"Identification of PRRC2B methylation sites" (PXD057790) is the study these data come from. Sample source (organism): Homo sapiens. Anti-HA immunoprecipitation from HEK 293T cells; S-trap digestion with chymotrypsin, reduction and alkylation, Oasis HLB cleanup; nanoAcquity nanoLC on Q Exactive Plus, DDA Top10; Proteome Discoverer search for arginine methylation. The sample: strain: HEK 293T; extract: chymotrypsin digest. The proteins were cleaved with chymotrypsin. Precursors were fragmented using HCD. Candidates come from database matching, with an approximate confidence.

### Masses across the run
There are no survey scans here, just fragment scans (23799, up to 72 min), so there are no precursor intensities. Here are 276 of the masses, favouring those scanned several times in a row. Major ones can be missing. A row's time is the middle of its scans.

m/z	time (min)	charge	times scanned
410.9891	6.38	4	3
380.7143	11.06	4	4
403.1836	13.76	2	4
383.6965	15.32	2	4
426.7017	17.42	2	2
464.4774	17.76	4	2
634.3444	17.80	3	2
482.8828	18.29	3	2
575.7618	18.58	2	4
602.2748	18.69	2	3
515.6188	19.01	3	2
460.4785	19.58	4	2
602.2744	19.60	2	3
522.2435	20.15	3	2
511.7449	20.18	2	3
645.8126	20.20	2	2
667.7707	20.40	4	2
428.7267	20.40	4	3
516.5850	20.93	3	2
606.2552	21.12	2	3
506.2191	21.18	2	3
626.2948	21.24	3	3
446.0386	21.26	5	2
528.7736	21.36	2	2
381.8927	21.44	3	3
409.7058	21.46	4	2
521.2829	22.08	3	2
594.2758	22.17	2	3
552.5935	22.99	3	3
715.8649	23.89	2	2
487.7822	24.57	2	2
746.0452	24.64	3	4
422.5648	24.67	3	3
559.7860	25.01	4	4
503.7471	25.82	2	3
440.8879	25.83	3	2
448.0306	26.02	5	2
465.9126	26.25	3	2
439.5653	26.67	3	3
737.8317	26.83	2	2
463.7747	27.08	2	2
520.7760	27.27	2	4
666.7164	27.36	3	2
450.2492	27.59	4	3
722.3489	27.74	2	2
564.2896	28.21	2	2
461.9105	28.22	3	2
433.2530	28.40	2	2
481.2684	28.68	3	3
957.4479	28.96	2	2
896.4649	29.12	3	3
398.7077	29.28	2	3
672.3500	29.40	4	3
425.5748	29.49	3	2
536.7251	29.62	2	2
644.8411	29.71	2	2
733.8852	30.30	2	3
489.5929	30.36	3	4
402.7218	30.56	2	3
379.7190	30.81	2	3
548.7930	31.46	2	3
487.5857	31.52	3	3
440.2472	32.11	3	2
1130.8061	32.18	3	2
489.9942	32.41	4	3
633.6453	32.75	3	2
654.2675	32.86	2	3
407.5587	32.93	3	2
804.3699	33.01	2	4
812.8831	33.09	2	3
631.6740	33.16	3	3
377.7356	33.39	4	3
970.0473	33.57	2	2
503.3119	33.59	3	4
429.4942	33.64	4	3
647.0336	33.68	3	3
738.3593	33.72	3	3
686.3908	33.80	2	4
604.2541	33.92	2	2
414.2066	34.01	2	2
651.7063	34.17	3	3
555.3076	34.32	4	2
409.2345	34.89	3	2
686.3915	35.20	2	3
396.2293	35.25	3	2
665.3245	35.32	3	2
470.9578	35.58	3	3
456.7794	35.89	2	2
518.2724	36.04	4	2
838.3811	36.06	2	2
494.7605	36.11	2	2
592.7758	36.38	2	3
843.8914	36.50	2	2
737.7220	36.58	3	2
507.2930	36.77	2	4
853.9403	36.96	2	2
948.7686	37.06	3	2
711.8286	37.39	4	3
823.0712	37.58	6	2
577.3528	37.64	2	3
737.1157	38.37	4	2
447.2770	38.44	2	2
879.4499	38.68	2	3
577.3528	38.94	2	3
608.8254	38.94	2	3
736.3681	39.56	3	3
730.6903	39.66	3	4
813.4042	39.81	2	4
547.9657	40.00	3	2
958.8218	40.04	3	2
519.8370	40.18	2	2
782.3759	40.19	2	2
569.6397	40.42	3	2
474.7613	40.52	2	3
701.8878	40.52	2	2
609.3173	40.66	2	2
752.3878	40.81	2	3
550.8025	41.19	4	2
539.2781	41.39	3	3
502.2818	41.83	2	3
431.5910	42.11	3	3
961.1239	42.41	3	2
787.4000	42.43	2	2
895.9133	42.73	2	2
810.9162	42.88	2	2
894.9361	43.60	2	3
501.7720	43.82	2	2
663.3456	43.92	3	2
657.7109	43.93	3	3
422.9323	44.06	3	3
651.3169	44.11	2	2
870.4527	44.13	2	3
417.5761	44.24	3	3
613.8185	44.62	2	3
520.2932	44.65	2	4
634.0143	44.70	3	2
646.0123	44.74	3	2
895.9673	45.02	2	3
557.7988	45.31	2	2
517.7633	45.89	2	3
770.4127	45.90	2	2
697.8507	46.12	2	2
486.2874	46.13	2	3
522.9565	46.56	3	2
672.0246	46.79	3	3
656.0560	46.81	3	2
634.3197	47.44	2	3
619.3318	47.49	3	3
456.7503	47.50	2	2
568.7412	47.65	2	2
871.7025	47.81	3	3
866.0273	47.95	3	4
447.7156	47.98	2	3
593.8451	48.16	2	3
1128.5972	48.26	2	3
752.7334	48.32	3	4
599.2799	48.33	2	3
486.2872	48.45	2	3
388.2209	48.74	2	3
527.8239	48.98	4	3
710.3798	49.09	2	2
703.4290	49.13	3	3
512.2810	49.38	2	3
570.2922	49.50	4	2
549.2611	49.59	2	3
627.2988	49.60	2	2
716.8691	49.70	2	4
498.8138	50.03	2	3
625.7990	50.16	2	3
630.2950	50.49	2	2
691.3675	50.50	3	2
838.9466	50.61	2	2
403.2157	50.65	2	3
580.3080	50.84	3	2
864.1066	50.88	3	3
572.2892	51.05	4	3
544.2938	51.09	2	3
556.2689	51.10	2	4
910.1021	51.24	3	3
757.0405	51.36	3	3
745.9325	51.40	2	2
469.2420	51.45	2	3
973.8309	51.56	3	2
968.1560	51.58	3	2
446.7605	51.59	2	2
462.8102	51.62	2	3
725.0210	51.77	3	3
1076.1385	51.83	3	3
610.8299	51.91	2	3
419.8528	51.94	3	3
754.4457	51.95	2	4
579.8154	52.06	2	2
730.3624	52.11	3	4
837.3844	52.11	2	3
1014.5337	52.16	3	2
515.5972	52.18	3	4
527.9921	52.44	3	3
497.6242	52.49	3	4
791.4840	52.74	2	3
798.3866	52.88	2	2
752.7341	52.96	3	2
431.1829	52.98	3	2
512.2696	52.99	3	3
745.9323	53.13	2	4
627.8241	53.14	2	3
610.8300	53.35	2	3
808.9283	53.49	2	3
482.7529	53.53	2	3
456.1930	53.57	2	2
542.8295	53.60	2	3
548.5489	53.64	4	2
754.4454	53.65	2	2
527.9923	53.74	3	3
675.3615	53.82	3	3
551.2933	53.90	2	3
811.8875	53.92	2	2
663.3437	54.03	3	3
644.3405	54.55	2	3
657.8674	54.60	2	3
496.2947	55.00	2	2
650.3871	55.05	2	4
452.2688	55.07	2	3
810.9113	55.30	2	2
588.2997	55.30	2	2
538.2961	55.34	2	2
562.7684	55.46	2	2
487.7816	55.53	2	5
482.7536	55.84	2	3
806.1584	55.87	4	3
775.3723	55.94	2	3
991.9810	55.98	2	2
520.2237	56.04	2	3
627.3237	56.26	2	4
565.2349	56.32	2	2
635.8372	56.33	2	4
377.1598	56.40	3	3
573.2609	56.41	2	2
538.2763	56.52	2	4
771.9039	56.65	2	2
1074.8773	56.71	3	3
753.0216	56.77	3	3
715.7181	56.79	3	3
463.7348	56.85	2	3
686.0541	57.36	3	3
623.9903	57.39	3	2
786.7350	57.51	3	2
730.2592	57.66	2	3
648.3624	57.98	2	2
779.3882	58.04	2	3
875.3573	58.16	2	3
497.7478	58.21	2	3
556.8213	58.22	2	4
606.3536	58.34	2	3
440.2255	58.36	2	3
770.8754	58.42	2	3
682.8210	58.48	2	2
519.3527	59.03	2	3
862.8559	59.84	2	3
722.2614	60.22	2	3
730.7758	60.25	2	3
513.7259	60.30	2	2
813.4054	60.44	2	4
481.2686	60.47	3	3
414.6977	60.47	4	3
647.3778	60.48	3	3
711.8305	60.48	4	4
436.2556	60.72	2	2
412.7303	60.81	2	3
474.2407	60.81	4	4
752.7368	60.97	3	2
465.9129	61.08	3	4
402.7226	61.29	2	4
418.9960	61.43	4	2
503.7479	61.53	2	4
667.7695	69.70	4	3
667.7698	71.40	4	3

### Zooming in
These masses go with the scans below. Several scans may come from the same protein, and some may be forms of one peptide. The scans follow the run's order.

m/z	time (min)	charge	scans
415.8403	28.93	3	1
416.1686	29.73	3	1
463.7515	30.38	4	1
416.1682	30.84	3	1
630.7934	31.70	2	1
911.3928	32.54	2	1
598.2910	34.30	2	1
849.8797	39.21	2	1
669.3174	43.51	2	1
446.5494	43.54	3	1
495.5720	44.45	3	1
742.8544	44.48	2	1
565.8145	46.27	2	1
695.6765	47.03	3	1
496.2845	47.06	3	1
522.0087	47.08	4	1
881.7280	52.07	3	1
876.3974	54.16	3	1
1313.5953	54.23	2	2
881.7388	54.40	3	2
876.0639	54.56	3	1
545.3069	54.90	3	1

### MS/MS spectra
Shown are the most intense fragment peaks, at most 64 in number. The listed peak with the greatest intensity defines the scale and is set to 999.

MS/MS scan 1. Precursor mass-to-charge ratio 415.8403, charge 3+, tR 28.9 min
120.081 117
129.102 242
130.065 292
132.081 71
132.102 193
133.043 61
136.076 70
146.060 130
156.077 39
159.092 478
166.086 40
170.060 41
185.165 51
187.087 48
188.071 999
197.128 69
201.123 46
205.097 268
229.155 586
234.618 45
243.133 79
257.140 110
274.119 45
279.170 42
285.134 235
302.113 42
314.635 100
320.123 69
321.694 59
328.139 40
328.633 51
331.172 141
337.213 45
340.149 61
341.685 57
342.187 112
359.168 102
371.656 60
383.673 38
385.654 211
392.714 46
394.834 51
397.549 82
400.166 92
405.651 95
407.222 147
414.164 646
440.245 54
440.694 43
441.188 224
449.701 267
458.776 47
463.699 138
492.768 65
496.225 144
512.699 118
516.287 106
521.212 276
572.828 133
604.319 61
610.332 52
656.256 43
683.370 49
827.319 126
Explained peaks: y1 +W = 205.10, y2 +D = 320.12, b3 +DSR = 359.17, b4 +H = 496.23, b5 +C[Carbamidomethyl] = 656.26, b5^2 = 328.63, b6^2 +N = 385.65, b7 +G = 827.32, b7^2 = 414.16, b8^2 +V = 463.70, b9^2 +D = 521.21, y1-18 = 187.09, y2-18 = 302.11, b7-17^2 = 405.65, b9-17^2 = 512.70, a3 = 331.17, C(cam) immonium = 133.04, W immonium = 159.09
Hits:
* DSRHC[Carbamidomethyl]NGVDW [0.99]

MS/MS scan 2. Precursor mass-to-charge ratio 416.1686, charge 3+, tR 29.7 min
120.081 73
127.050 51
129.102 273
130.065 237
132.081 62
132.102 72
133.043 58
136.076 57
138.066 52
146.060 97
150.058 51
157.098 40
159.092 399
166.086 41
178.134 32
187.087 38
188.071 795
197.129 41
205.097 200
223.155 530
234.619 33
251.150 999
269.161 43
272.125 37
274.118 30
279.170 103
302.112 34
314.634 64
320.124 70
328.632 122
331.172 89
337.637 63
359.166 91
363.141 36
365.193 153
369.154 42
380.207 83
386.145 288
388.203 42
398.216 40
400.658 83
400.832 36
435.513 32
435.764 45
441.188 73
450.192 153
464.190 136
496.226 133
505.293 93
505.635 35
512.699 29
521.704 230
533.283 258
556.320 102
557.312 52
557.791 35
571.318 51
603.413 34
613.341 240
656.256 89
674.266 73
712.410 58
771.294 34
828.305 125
Compared with scan 1, this peptide measures about 0.98 Da heavier. Shared peaks include scan 1's b3, b4, b5, b5^2, y1 and y2. Shifted by that mass, divided by the ion's charge: that scan's b6^2 to 386.15, b7 to 828.31, b8^2 to 464.19, b9^2 to 521.70.
Explained peaks: y1 +W = 205.10, y2 +D = 320.12, b3 +DSR = 359.17, b4 +H = 496.23, b5 +C[Carbamidomethyl] = 656.26, b5^2 = 328.63, b6^2 +N[Deamidated] = 386.15, b7 +G = 828.31, b8^2 +V = 464.19, b9^2 +D = 521.70, y1-18 = 187.09, y2-18 = 302.11, b9-18^2 = 512.70, a3 = 331.17, N[Deamidated]GV internal = 272.13, C(cam) immonium = 133.04, W immonium = 159.09
Hits:
* DSRHC[Carbamidomethyl]N[Deamidated]GVDW [0.99]

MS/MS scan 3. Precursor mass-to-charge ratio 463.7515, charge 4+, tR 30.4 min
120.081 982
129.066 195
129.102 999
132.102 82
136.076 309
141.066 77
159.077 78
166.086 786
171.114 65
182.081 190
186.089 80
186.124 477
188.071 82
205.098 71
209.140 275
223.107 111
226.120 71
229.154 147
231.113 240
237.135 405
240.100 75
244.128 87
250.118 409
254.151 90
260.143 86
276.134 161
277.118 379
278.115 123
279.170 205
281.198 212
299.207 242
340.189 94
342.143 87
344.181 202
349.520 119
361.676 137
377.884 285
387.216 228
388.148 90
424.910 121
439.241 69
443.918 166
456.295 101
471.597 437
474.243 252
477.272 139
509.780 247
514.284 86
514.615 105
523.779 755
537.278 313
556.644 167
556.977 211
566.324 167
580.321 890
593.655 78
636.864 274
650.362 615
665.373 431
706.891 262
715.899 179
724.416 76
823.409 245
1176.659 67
Explained peaks: y1 +F = 166.09, b2 +HV = 237.14, b8^2 = 474.24, b9^2 +V = 523.78, b9^3 = 349.52, b10^2 +I = 580.32, b10^3 = 387.22, b11^2 +L = 636.86, b11^3 = 424.91, b12^2 +G = 665.37, b12^3 = 443.92, b13^2 +T = 715.90, y2-18 = 276.13, y2-17 = 277.12, b13-18^2 = 706.89, a2 = 209.14, GT-18 internal = 141.07, GT internal = 159.08, LG internal = 171.11, KD internal = 244.13, F immonium = 120.08
Hits:
* HVKDSSRHVILGTQQF [0.99]

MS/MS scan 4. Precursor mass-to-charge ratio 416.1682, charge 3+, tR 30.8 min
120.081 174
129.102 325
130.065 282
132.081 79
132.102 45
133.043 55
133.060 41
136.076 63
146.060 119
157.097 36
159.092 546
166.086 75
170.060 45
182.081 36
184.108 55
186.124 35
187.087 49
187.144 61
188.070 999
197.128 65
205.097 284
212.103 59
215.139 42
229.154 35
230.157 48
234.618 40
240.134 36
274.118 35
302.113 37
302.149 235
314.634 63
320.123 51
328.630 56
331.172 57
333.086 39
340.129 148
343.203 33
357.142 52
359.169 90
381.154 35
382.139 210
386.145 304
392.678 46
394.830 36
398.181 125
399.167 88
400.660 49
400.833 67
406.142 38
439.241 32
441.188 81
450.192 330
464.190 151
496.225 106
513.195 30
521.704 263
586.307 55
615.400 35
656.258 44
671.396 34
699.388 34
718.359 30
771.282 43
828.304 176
The same precursor as scan 2. The peaks in common include that scan's b5, b5^2, b6^2, b7, b8^2, b9^2, y1 and y2.
Explained peaks: y1 +W = 205.10, y2 +D = 320.12, b3 +DSR = 359.17, b4 +H = 496.23, b5 +C[Carbamidomethyl] = 656.26, b5^2 = 328.63, b6 +N[Deamidated] = 771.28, b6^2 = 386.15, b7 +G = 828.30, b8^2 +V = 464.19, b9^2 +D = 521.70, y1-18 = 187.09, y2-18 = 302.11, b7-17^2 = 406.14, b9-17^2 = 513.20, a3 = 331.17, C[Carbamidomethyl]N[Deamidated]G internal = 333.09, C(cam) immonium = 133.04, W immonium = 159.09
Hits:
* DSRHC[Carbamidomethyl]N[Deamidated]GVDW [0.99]

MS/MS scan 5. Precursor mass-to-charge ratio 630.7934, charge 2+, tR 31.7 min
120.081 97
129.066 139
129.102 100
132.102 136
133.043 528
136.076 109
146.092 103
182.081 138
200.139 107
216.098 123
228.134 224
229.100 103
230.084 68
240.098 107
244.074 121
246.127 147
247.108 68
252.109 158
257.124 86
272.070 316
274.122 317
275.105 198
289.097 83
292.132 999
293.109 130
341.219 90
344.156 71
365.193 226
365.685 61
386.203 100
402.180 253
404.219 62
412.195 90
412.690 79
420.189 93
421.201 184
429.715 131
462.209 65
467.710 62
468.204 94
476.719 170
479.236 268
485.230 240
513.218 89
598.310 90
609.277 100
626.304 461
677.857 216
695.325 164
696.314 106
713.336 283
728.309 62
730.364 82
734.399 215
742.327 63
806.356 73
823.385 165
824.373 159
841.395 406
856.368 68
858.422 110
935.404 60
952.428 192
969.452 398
Explained peaks: y1 +L = 132.10, y2 +C[Carbamidomethyl] = 292.13, y3 +Q = 420.19, b2 +IN = 228.13, b3 +H = 365.19, b4 +N = 479.24, b5 +F = 626.30, b6 +S = 713.34, b7 +Q = 841.40, b7^2 = 421.20, b8 +Q = 969.45, b8^2 = 485.23, y2-18 = 274.12, y3-18 = 402.18, b4-17 = 462.21, b5-17 = 609.28, b6-18 = 695.33, b6-17 = 696.31, b7-18 = 823.39, b7-17 = 824.37, b7-18^2 = 412.20, b7-17^2 = 412.69, b8-17 = 952.43, b8-17^2 = 476.72, a2 = 200.14, a5 = 598.31, SQ internal = 216.10, NH internal = 252.11, QQ internal = 257.12, QC[Carbamidomethyl] internal = 289.10, SQQ internal = 344.16, NHNF internal = 513.22, F immonium = 120.08, C(cam) immonium = 133.04
Hits:
* INHNFSQQC[Carbamidomethyl]L [0.99]

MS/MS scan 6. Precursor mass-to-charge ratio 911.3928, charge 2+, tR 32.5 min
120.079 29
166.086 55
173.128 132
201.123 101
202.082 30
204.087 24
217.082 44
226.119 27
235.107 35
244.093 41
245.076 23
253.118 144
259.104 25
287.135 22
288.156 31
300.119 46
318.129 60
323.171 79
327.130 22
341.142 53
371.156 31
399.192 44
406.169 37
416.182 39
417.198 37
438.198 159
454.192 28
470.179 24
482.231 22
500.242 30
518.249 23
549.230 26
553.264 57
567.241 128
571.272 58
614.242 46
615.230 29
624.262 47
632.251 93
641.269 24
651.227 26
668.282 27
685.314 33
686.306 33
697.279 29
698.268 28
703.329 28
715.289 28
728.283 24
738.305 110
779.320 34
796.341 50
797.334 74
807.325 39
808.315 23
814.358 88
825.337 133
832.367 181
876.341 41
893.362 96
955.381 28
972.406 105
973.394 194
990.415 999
Explained peaks: y1 +F = 166.09, y2 +S = 253.12, y8 = 893.36, y9 +P = 990.42, b2 +TV = 201.12, b3 +S = 288.16, b4 +E = 417.20, b5 +T = 518.25, b7 +AN = 703.33, b8 +E = 832.37, y2-18 = 235.11, y4-18 = 406.17, y6-17 = 651.23, y8-17 = 876.34, y9-18 = 972.41, y9-17 = 973.39, b4-18 = 399.19, b6-18 = 571.27, b7-18 = 685.31, b7-17 = 686.31, b8-18 = 814.36, a2 = 173.13, NS internal = 202.08, SE internal = 217.08, PQ internal = 226.12, NE internal = 244.09, DE internal = 245.08, GNS internal = 259.10, TAN internal = 287.14, SET-18 internal = 300.12, SET internal = 318.13, PPQ internal = 323.17, NEPP internal = 438.20, PPQDE internal = 567.24, PPQDEG internal = 624.26, F immonium = 120.08
Hits:
* TVSETANEPPQDEGNSF [0.99]

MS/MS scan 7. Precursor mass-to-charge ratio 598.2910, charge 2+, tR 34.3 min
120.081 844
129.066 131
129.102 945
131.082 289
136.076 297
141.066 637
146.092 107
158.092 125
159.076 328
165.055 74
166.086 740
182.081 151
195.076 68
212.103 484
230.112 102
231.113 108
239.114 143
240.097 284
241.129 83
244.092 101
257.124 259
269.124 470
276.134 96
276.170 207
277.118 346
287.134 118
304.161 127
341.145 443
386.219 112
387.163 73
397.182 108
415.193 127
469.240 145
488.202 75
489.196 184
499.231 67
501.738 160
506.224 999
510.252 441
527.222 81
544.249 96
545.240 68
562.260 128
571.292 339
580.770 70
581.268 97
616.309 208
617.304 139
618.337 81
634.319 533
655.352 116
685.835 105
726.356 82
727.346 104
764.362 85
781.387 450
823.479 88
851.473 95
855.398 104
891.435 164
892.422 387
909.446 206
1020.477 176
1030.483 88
Explained peaks: y1 +F = 166.09, y4 +PNE = 506.22, y5 +K = 634.32, y6 +F = 781.39, y7 +Q = 909.45, b2 +GT = 159.08, b3 +Q = 287.13, b4 +Q = 415.19, b5 +F = 562.26, y2-18 = 277.12, y4-17 = 489.20, y5-18 = 616.31, y6-17 = 764.36, y7-18 = 891.44, y7-17 = 892.42, y8-17 = 1020.48, y8-18^2 = 510.25, b2-18 = 141.07, b3-18 = 269.12, b4-18 = 397.18, b5-18 = 544.25, b5-17 = 545.24, a2 = 131.08, PN internal = 212.10, TQ internal = 230.11, NE internal = 244.09, QQ internal = 257.12, QF internal = 276.13, FK internal = 276.17, PNE internal = 341.15, KPNE internal = 469.24, F immonium = 120.08
Hits:
* GTQQFKPNEF [0.99]

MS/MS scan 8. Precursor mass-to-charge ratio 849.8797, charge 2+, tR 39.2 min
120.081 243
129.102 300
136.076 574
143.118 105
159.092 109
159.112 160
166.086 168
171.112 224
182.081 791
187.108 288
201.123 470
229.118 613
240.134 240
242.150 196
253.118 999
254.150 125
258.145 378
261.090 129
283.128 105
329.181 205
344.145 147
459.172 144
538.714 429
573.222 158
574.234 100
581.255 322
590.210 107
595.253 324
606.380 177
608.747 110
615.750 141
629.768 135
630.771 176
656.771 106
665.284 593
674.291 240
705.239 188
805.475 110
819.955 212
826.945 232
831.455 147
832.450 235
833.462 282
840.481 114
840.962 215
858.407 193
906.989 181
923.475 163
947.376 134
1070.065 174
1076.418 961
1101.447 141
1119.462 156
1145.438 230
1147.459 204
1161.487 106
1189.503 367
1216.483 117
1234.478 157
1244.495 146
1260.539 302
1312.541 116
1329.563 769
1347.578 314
Explained peaks: y1 +Y = 182.08, y2 +A = 253.12, b2 +VE = 229.12, b3 +D = 344.15, b4 +D = 459.17, b5 +M = 590.21, b6 +D = 705.24, b8 +KN = 947.38, b9 +E = 1076.42, b9^2 = 538.71, b10 +I = 1189.50, b10^2 = 595.25, b11 +A = 1260.54, b11^2 = 630.77, b12 +S = 1347.58, b12^2 = 674.29, b12-18 = 1329.56, b12-18^2 = 665.28, a2 = 201.12, VA-28 internal = 143.12, SV-28 internal = 159.11, VA internal = 171.11, SV internal = 187.11, ASV-18 internal = 240.13, ASV internal = 258.15, ASVA internal = 329.18, Y immonium = 136.08
Hits:
* VEDDMDKNEIASVAY [0.99]

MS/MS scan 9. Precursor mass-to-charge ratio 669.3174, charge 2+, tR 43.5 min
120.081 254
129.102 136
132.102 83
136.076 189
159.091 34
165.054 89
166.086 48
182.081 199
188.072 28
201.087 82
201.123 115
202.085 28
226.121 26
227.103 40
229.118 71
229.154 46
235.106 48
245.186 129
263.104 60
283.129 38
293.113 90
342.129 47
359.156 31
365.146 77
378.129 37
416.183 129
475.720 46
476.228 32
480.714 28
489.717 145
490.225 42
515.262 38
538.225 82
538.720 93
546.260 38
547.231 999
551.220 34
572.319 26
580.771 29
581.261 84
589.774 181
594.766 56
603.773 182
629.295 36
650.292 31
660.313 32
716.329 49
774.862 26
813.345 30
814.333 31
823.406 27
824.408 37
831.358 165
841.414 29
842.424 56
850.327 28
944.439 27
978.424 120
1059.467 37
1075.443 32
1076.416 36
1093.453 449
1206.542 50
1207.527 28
Explained peaks: y1 +L = 132.10, y2 +L = 245.19, b4 = 515.26, b5 +N = 629.30, b6 +S = 716.33, b7 +D = 831.36, b7^2 = 416.18, b8 +F = 978.42, b8^2 = 489.72, b9 +D = 1093.45, b9^2 = 547.23, b10 +L = 1206.54, b10^2 = 603.77, b2-18 = 226.12, b2-17 = 227.10, b7-18 = 813.35, b7-17 = 814.33, b8-18^2 = 480.71, b9-18 = 1075.44, b9-18^2 = 538.23, b9-17^2 = 538.72, b10-18^2 = 594.77, precursor-18^2 = 660.31, DL-28 internal = 201.12, DL internal = 229.12, DF-28 internal = 235.11, DF internal = 263.10, DFD internal = 378.13, F immonium = 120.08
Hits:
* DKRDNSDFDLL [0.98]

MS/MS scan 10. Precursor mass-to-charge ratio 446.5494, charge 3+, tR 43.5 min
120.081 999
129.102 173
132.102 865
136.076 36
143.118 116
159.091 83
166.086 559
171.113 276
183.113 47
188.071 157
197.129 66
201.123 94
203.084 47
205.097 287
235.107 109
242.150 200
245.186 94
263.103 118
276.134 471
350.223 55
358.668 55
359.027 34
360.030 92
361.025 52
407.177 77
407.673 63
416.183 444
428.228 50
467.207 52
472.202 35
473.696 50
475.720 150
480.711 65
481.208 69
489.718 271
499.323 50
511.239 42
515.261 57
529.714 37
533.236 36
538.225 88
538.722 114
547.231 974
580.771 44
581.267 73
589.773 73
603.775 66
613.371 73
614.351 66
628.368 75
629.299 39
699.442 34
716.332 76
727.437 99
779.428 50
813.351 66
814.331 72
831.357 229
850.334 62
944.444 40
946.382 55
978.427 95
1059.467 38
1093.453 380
The same neutral mass as scan 9, in a different charge state and at about the same time. Recurring here: scan 9's b7^2, b8, b8^2, b9, b9^2, b10^2, y1 and y2.
Explained peaks: y1 +L = 132.10, y2 +L = 245.19, b4 = 515.26, b5 +N = 629.30, b6 +S = 716.33, b6^2 = 358.67, b7 +D = 831.36, b7^2 = 416.18, b8 +F = 978.43, b8^2 = 489.72, b9 +D = 1093.45, b9^2 = 547.23, b10^2 +L = 603.78, b7-18 = 813.35, b7-17 = 814.33, b7-18^2 = 407.18, b7-17^2 = 407.67, b8-18^2 = 480.71, b8-17^2 = 481.21, b9-18^2 = 538.23, b9-17^2 = 538.72, DF-28 internal = 235.11, DF internal = 263.10, F immonium = 120.08
Hits:
* DKRDNSDFDLL [0.99]

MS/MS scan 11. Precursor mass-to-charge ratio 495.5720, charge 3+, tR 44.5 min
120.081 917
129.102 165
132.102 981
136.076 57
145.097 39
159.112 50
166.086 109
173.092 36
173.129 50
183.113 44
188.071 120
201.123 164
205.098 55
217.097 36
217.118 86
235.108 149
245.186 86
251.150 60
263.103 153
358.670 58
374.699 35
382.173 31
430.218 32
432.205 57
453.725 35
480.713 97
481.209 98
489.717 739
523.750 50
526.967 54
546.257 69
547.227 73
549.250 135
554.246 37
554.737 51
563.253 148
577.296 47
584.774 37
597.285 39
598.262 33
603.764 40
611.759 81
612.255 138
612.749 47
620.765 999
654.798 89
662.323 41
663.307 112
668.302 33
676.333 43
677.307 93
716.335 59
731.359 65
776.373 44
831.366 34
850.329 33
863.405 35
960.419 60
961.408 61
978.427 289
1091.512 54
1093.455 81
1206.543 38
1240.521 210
Compared with scan 10, the neutral mass is about 147.07 Da heavier. Recurring here: scan 10's y1 and y2. Shifted by that mass, divided by the ion's charge: that scan's b4 to 662.32 (b5 here), b5 to 776.37 (b6 here), b6 to 863.41 (b7 here), b6^2 to 432.21 (b7^2 here), b7 to 978.43 (b8 here).
Explained peaks: y1 +L = 132.10, y2 +L = 245.19, b2 +FD = 263.10, b5 +KRD = 662.32, b6 +N = 776.37, b7 +S = 863.41, b7^2 = 432.21, b8 +D = 978.43, b8^2 = 489.72, b9^2 +F = 563.25, b10 +D = 1240.52, b10^2 = 620.77, b11^2 +L = 677.31, b8-18 = 960.42, b8-17 = 961.41, b8-18^2 = 480.71, b8-17^2 = 481.21, b9-18^2 = 554.25, b9-17^2 = 554.74, b10-18^2 = 611.76, b10-17^2 = 612.26, b11-18^2 = 668.30, a2 = 235.11, F immonium = 120.08
Hits:
* FDKRDNSDFDLL [0.99]

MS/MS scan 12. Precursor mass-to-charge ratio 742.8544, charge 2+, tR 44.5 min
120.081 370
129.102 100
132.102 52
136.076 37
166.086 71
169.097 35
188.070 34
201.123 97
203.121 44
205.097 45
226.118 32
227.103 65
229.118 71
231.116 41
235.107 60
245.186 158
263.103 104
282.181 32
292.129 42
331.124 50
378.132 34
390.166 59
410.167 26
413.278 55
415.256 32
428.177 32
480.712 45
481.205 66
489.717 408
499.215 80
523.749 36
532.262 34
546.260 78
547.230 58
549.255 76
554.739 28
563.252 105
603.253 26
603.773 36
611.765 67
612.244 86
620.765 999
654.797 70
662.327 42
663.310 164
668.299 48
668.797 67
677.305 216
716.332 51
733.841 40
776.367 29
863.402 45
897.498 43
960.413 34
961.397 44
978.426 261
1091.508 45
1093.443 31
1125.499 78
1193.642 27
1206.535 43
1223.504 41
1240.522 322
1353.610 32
Same neutral mass as scan 11, at another charge and at about the same time. Recurring here: that scan's b8, b8^2, b9^2, b10, b10^2, b11^2, y1 and y2.
Explained peaks: y1 +L = 132.10, y2 +L = 245.19, b2 +FD = 263.10, b5 +KRD = 662.33, b6 +N = 776.37, b7 +S = 863.40, b8 +D = 978.43, b8^2 = 489.72, b9 +F = 1125.50, b9^2 = 563.25, b10 +D = 1240.52, b10^2 = 620.77, b11 +L = 1353.61, b11^2 = 677.31, b8-18 = 960.41, b8-17 = 961.40, b8-18^2 = 480.71, b8-17^2 = 481.21, b9-17^2 = 554.74, b10-17 = 1223.50, b10-18^2 = 611.77, b11-18^2 = 668.30, b11-17^2 = 668.80, a2 = 235.11, DL-28 internal = 201.12, DL internal = 229.12, DFD internal = 378.13, F immonium = 120.08
Hits:
* FDKRDNSDFDLL [0.99]

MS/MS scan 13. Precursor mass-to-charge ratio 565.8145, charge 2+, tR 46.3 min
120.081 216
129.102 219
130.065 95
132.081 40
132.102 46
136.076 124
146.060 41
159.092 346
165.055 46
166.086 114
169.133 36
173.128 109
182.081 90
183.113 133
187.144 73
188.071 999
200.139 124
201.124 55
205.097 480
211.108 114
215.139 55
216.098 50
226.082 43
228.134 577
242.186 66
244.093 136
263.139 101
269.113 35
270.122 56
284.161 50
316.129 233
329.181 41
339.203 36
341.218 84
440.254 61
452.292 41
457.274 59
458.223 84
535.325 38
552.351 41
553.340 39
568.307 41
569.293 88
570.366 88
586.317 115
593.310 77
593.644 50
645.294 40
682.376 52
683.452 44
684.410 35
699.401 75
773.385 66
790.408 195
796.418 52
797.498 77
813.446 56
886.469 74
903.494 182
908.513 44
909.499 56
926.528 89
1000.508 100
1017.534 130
Explained peaks: y1 +W = 205.10, y6 = 790.41, y7 +I = 903.49, y8 +N = 1017.53, b2 +IN = 228.13, b3 +I = 341.22, b5 +KT = 570.37, b6 +L = 683.45, b7 +N = 797.50, b8 +E = 926.53, y2-18 = 316.13, y5-17 = 645.29, y6-17 = 773.39, y7-17 = 886.47, y8-17 = 1000.51, b2-17 = 211.11, b4-17 = 452.29, b5-18 = 552.35, b5-17 = 553.34, b8-18 = 908.51, b8-17 = 909.50, a2 = 200.14, TL-28 internal = 187.14, TL internal = 215.14, NE-28 internal = 216.10, NE-18 internal = 226.08, IK internal = 242.19, NE internal = 244.09, TLN internal = 329.18, NIKT internal = 457.27, TLNE internal = 458.22, W immonium = 159.09
Hits:
* INIKTLNEW [0.99]

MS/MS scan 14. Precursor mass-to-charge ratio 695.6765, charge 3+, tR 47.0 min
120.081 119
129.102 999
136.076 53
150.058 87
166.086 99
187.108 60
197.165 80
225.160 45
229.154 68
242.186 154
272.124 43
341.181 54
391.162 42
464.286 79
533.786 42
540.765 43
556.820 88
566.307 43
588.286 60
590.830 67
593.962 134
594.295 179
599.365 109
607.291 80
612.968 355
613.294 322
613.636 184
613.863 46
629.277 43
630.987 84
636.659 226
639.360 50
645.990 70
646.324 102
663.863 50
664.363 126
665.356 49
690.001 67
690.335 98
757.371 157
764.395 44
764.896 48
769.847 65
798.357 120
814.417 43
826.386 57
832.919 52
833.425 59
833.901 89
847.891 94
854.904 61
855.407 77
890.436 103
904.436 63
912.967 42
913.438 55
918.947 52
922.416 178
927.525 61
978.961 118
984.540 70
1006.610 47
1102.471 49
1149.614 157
Explained peaks: y1 +M = 150.06, y9 = 1102.47, y16^2 = 922.42, y17^2 +L = 978.96, b2 +KL = 242.19, b7 = 757.37, b13^2 = 764.40, b14^2 +H = 832.92, b15^2 +D = 890.44, b16^2 +G = 918.95, b2-17 = 225.16, precursor-17^3 = 690.00, precursor-17^3 iso1 = 690.34, b13^2 iso1 = 764.90, b14^2 iso1 = 833.43
Hits:
* KLGDDIDLIVRC[Carbamidomethyl]EHDGVM [0.99]

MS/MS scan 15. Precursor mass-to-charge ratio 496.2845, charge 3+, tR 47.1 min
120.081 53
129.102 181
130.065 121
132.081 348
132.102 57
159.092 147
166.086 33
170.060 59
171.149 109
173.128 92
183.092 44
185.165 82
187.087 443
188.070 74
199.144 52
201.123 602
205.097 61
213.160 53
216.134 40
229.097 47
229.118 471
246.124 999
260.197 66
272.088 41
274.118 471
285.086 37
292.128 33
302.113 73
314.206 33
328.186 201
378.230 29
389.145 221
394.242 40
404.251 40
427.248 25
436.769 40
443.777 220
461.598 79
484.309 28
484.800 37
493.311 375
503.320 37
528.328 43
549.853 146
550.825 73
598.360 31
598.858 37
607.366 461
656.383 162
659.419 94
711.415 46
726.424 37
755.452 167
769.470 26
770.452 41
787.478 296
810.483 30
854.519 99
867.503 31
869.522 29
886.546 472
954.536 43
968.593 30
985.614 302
Explained peaks: y1 +L = 132.10, y2 +K = 260.20, y4 +GS = 404.25, y5 +V = 503.32, y6 +R = 659.42, y7 +Q = 787.48, y7^2 = 394.24, y8 +V = 886.55, y8^2 = 443.78, y9 +V = 985.61, y9^2 = 493.31, y10^2 +I = 549.85, y11^2 +D = 607.37, b2 +SW = 274.12, b3 +D = 389.15, y7-18 = 769.47, y7-17 = 770.45, y8-17 = 869.52, y9-17 = 968.59, y9-18^2 = 484.31, y9-17^2 = 484.80, y11-18^2 = 598.36, y11-17^2 = 598.86, a2 = 246.12, VV-28 internal = 171.15, IV-28 internal = 185.17, VV internal = 199.14, DI-28 internal = 201.12, IV internal = 213.16, SK internal = 216.13, DI internal = 229.12, WD internal = 302.11, DIV internal = 328.19, W immonium = 159.09
Hits:
* SWDIVVQRVGSKL [0.99]

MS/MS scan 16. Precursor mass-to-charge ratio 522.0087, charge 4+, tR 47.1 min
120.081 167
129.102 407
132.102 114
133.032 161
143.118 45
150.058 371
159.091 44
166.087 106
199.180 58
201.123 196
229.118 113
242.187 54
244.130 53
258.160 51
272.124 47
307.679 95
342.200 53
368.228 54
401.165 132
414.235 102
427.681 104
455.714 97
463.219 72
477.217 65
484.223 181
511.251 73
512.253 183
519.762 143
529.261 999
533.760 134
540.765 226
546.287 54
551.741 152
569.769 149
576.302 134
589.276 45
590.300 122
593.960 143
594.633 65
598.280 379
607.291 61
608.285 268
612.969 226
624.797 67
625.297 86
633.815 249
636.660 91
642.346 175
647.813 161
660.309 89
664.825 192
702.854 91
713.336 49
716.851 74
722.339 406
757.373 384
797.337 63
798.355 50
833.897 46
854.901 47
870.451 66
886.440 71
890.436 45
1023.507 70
Same neutral mass as scan 14, at another charge and at about the same time. The peaks in common include scan 14's b2, b7, b15^2 and y1.
Explained peaks: y1 +M = 150.06, y9^2 = 551.74, y10^2 +I = 608.29, y11^2 +L = 664.83, y12^2 +D = 722.34, b2 +KL = 242.19, b4 +GD = 414.24, b5 +D = 529.26, b6 +I = 642.35, b7 +D = 757.37, b8 +L = 870.45, b15^2 = 890.44, b15^3 = 593.96, b16^3 +G = 612.97, y12-18^2 = 713.34, b5-18 = 511.25, DI-28 internal = 201.12, DI internal = 229.12, DGV internal = 272.12, IDL internal = 342.20, LGDD internal = 401.17
Hits:
* KLGDDIDLIVRC[Carbamidomethyl]EHDGVM [0.99]

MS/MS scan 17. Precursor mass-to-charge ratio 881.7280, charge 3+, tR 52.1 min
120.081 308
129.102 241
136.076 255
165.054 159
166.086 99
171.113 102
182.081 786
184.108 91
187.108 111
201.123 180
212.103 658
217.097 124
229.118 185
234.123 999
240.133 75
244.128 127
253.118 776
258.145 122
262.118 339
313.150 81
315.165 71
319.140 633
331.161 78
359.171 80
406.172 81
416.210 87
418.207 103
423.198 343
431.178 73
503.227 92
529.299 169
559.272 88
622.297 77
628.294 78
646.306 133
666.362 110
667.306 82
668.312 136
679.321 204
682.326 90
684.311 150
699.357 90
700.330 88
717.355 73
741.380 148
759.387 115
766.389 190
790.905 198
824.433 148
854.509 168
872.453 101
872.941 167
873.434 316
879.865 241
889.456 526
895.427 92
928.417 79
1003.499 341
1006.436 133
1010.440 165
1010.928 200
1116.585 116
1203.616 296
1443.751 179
Explained peaks: y1 +Y = 182.08, y2 +A = 253.12, b2 +NF = 262.12, b3 +P = 359.17, b6 +NPN = 684.31, a2 = 234.12, ASV-18 internal = 240.13, ASV internal = 258.15, PNPN internal = 423.20, F immonium = 120.08, Y immonium = 136.08
Hits:
* NFPNPNPFVEDDM[Oxidation]DKNEIASVAY selected as M+1 [0.85]
* NFPNPNPFVEDDM[Oxidation]DKN[Deamidated]EIASVAY [0.05]

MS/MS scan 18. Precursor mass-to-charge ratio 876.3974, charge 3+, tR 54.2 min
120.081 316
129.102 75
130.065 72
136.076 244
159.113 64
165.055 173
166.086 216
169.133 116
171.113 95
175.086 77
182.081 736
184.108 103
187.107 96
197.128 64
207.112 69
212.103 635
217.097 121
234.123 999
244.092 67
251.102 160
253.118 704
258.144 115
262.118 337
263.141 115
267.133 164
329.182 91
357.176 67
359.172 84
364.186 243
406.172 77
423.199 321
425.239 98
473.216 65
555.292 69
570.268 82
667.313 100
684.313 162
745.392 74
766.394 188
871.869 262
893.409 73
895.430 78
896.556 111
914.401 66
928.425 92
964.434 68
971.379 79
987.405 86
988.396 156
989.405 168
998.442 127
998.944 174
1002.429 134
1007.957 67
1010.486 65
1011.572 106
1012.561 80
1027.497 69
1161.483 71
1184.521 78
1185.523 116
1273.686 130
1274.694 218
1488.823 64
Explained peaks: y1 +Y = 182.08, y2 +A = 253.12, b2 +NF = 262.12, b3 +P = 359.17, b4 +N = 473.22, b5 +P = 570.27, b6 +N = 684.31, b8 +PF = 928.43, b9 +V = 1027.50, b17^2 = 1002.43, y16-18^2 = 914.40, b9-17 = 1010.49, b15-18^2 = 871.87, a2 = 234.12, SV-28 internal = 159.11, VA internal = 171.11, PN-28 internal = 184.11, SV internal = 187.11, PN internal = 212.10, NE internal = 244.09, ASV internal = 258.14, ASVA internal = 329.18, NEI internal = 357.18, PNPN internal = 423.20, PNPFV internal = 555.29, F immonium = 120.08, Y immonium = 136.08
Hits:
* NFPNPNPFVEDDMDKNEIASVAY selected as M+1 [0.90]

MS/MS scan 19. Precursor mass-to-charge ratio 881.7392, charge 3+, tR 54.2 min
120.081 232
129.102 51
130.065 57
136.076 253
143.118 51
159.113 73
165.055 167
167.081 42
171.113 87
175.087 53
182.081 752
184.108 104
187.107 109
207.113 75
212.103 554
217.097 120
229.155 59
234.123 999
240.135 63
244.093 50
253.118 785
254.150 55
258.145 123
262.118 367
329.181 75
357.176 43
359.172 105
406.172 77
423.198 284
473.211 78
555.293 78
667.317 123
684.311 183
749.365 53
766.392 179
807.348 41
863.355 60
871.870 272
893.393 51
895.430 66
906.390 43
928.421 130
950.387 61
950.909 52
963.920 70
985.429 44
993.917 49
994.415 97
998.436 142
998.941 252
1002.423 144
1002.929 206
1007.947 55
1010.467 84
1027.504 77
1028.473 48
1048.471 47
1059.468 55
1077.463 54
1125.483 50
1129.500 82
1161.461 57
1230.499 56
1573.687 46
Explained peaks: y1 +Y = 182.08, y2 +A = 253.12, b2 +NF = 262.12, b3 +P = 359.17, b4 +N = 473.21, b6 +PN = 684.31, b8 +PF = 928.42, b9 +V = 1027.50, b9-17 = 1010.47, a2 = 234.12, VA-28 internal = 143.12, SV-28 internal = 159.11, VA internal = 171.11, PN-28 internal = 184.11, SV internal = 187.11, PN internal = 212.10, ASV-18 internal = 240.14, NE internal = 244.09, ASV internal = 258.15, ASVA internal = 329.18, NEI internal = 357.18, PNPN internal = 423.20, PNPFV internal = 555.29, PNPNPF internal = 667.32, F immonium = 120.08, Y immonium = 136.08
Hits:
* NFPNPNPFVEDDM[Oxidation]DKNEIASVAY selected as M+1 [0.85]

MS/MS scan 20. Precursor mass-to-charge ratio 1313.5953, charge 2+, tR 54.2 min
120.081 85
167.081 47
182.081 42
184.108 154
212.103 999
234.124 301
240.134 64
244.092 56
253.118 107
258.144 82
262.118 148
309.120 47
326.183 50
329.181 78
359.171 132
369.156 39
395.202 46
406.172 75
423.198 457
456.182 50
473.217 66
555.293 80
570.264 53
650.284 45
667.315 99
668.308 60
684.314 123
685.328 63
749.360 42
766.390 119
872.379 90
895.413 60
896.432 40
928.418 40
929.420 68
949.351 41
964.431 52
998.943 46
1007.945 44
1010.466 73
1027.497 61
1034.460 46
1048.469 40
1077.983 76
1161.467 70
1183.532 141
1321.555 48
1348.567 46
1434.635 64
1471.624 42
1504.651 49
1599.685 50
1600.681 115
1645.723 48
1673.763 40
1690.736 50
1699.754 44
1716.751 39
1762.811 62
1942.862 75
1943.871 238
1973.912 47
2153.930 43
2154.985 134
Explained peaks: y1 +Y = 182.08, y2 +A = 253.12, y14 = 1599.69, y17 +PFV = 1942.86, y19 +PN = 2153.93, b2 +NF = 262.12, b3 +P = 359.17, b4 +N = 473.22, b5 +P = 570.26, b6 +N = 684.31, b8 +PF = 928.42, b9 +V = 1027.50, b4-17 = 456.18, b9-17 = 1010.47, b15-17^2 = 872.38, a2 = 234.12, ASV-18 internal = 240.13, ASV internal = 258.14, ASVA internal = 329.18, PNPN internal = 423.20, PNPFV internal = 555.29, PNPNPF internal = 667.32, F immonium = 120.08
Hits:
* NFPNPNPFVEDDMDKNEIASVAY [0.90]

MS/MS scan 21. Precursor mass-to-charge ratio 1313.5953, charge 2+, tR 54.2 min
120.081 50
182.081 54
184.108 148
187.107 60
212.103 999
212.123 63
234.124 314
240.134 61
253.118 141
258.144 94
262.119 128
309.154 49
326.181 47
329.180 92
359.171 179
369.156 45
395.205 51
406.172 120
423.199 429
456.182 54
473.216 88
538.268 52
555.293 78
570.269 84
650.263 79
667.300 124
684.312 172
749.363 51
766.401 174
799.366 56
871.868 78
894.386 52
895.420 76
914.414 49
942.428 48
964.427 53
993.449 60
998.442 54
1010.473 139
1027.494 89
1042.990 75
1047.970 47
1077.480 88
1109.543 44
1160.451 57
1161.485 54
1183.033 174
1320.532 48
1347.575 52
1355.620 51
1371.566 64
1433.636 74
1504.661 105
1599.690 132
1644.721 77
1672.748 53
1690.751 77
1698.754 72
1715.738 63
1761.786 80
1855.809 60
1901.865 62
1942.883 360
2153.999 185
Same precursor as scan 20 and at about the same time. The peaks in common include scan 20's b4, b5, b6, b9, y1, y2, y14 and y17.
Explained peaks: y1 +Y = 182.08, y2 +A = 253.12, y10 = 1109.54, y12 +DM = 1355.62, y14 +ED = 1599.69, y15 +V = 1698.75, y17 +PF = 1942.88, y19 +PN = 2154.00, y19^2 = 1077.48, y21^2 +PN = 1183.03, b2 +NF = 262.12, b3 +P = 359.17, b4 +N = 473.22, b5 +P = 570.27, b6 +N = 684.31, b9 +PFV = 1027.49, y16-18^2 = 914.41, b4-17 = 456.18, b9-17 = 1010.47, b15-18^2 = 871.87, a2 = 234.12, ASV-18 internal = 240.13, ASV internal = 258.14, PNP internal = 309.15, ASVA internal = 329.18, PNPN internal = 423.20, PNPFV internal = 555.29, F immonium = 120.08
Hits:
* NFPNPNPFVEDDMDKNEIASVAY [0.99]

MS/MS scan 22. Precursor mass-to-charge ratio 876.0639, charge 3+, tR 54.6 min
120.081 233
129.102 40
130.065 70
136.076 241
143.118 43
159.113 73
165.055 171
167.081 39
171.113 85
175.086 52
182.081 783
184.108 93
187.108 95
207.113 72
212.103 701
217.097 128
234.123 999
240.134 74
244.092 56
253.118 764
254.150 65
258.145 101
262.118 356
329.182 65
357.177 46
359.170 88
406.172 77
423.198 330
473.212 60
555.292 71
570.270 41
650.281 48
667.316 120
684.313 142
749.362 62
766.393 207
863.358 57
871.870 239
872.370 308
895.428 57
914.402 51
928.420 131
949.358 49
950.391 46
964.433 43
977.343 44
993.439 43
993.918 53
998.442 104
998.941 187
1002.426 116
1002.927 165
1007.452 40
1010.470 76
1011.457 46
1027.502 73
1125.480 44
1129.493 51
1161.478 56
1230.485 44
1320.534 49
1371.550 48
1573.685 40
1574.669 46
The same neutral mass as scan 20, at another charge and at about the same time. The peaks in common include that scan's b3, b4, b5, b6, b8, b9, y1 and y2.
Explained peaks: y1 +Y = 182.08, y2 +A = 253.12, b2 +NF = 262.12, b3 +P = 359.17, b4 +N = 473.21, b5 +P = 570.27, b6 +N = 684.31, b8 +PF = 928.42, b9 +V = 1027.50, b17^2 = 1002.43, y16-18^2 = 914.40, b9-17 = 1010.47, b15-18^2 = 871.87, b15-17^2 = 872.37, b17-17^2 = 993.92, b20-17^2 = 1129.49, a2 = 234.12, VA-28 internal = 143.12, SV-28 internal = 159.11, VA internal = 171.11, PN-28 internal = 184.11, SV internal = 187.11, PN internal = 212.10, ASV-18 internal = 240.13, NE internal = 244.09, ASV internal = 258.15, ASVA internal = 329.18, NEI internal = 357.18, PNPN internal = 423.20, PNPFV internal = 555.29, PNPNPF internal = 667.32, F immonium = 120.08, Y immonium = 136.08, b17^2 iso1 = 1002.93
Hits:
* NFPNPNPFVEDDMDKNEIASVAY [0.90]

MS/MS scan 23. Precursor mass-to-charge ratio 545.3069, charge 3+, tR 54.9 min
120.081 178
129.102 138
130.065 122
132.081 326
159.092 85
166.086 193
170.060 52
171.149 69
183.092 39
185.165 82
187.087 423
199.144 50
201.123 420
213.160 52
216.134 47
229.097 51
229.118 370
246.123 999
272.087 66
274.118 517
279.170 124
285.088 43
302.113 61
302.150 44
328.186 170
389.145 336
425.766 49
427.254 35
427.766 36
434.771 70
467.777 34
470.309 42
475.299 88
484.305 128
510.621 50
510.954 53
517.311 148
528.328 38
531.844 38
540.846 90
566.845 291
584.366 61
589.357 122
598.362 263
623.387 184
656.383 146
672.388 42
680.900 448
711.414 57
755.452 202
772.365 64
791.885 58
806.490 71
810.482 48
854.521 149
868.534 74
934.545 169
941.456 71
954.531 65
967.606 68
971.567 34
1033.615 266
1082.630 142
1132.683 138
Relative to scan 15, the neutral mass is about 147.07 Da heavier. The peaks in common include that scan's b2 and b3. Moved by the same mass, divided by the ion's charge: that scan's y1 to 279.17 (y2 here), y6 to 806.49 (y7 here), y7 to 934.55 (y8 here), y7^2 to 467.78 (y8^2 here), y8 to 1033.62 (y9 here).
Explained peaks: y1 +F = 166.09, y2 +L = 279.17, y7 = 806.49, y8 +Q = 934.55, y8^2 = 467.78, y9 +V = 1033.62, y9^2 = 517.31, y10 +V = 1132.68, y10^2 = 566.85, y11^2 +I = 623.39, y12^2 +D = 680.90, b2 +SW = 274.12, b3 +D = 389.15, y12-17^2 = 672.39, a2 = 246.12, VV-28 internal = 171.15, IV-28 internal = 185.17, VV internal = 199.14, DI-28 internal = 201.12, IV internal = 213.16, SK internal = 216.13, DI internal = 229.12, WD internal = 302.11, DIV internal = 328.19, DIVV internal = 427.25, F immonium = 120.08, W immonium = 159.09
Hits:
* SWDIVVQRVGSKLF [0.99]

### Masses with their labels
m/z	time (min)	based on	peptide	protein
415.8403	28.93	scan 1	DSRHC[Carbamidomethyl]NGVDW	EIF3D
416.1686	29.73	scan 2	DSRHC[Carbamidomethyl]N[Deamidated]GVDW	EIF3D
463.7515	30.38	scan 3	HVKDSSRHVILGTQQF	EIF3D
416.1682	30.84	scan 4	DSRHC[Carbamidomethyl]N[Deamidated]GVDW	EIF3D
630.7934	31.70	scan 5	INHNFSQQC[Carbamidomethyl]L	EIF3D
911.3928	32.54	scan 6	TVSETANEPPQDEGNSF	EIF3D
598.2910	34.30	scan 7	GTQQFKPNEF	EIF3D
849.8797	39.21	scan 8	VEDDMDKNEIASVAY	EIF3D
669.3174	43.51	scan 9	DKRDNSDFDLL	EIF3D
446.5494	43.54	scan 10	DKRDNSDFDLL	EIF3D
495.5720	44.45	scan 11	FDKRDNSDFDLL	EIF3D
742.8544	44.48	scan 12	FDKRDNSDFDLL	EIF3D
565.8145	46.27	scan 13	INIKTLNEW	EIF3D
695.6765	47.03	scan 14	KLGDDIDLIVRC[Carbamidomethyl]EHDGVM	EIF3D
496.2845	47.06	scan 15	SWDIVVQRVGSKL	EIF3D
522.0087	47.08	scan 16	KLGDDIDLIVRC[Carbamidomethyl]EHDGVM	EIF3D
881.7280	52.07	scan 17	NFPNPNPFVEDDM[Oxidation]DKNEIASVAY selected as M+1	EIF3D
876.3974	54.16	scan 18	NFPNPNPFVEDDMDKNEIASVAY selected as M+1	EIF3D
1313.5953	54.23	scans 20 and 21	NFPNPNPFVEDDMDKNEIASVAY	EIF3D
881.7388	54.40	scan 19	NFPNPNPFVEDDM[Oxidation]DKNEIASVAY selected as M+1	EIF3D
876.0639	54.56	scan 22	NFPNPNPFVEDDMDKNEIASVAY	EIF3D
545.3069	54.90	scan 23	SWDIVVQRVGSKLF	EIF3D

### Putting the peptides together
- Scans 1, 2, 3, 4, 5, 6, 7, 8, 9, 10, 11, 12, 13, 14, 15, 16, 17, 18, 19, 20, 21, 22 and 23: 13 peptides of Eukaryotic translation initiation factor 3 subunit D (EIF3D, O15371). These scans cover residues 264-306, 319-328, 336-358, 364-381, 391-409 and 456-476 of its 548 residues.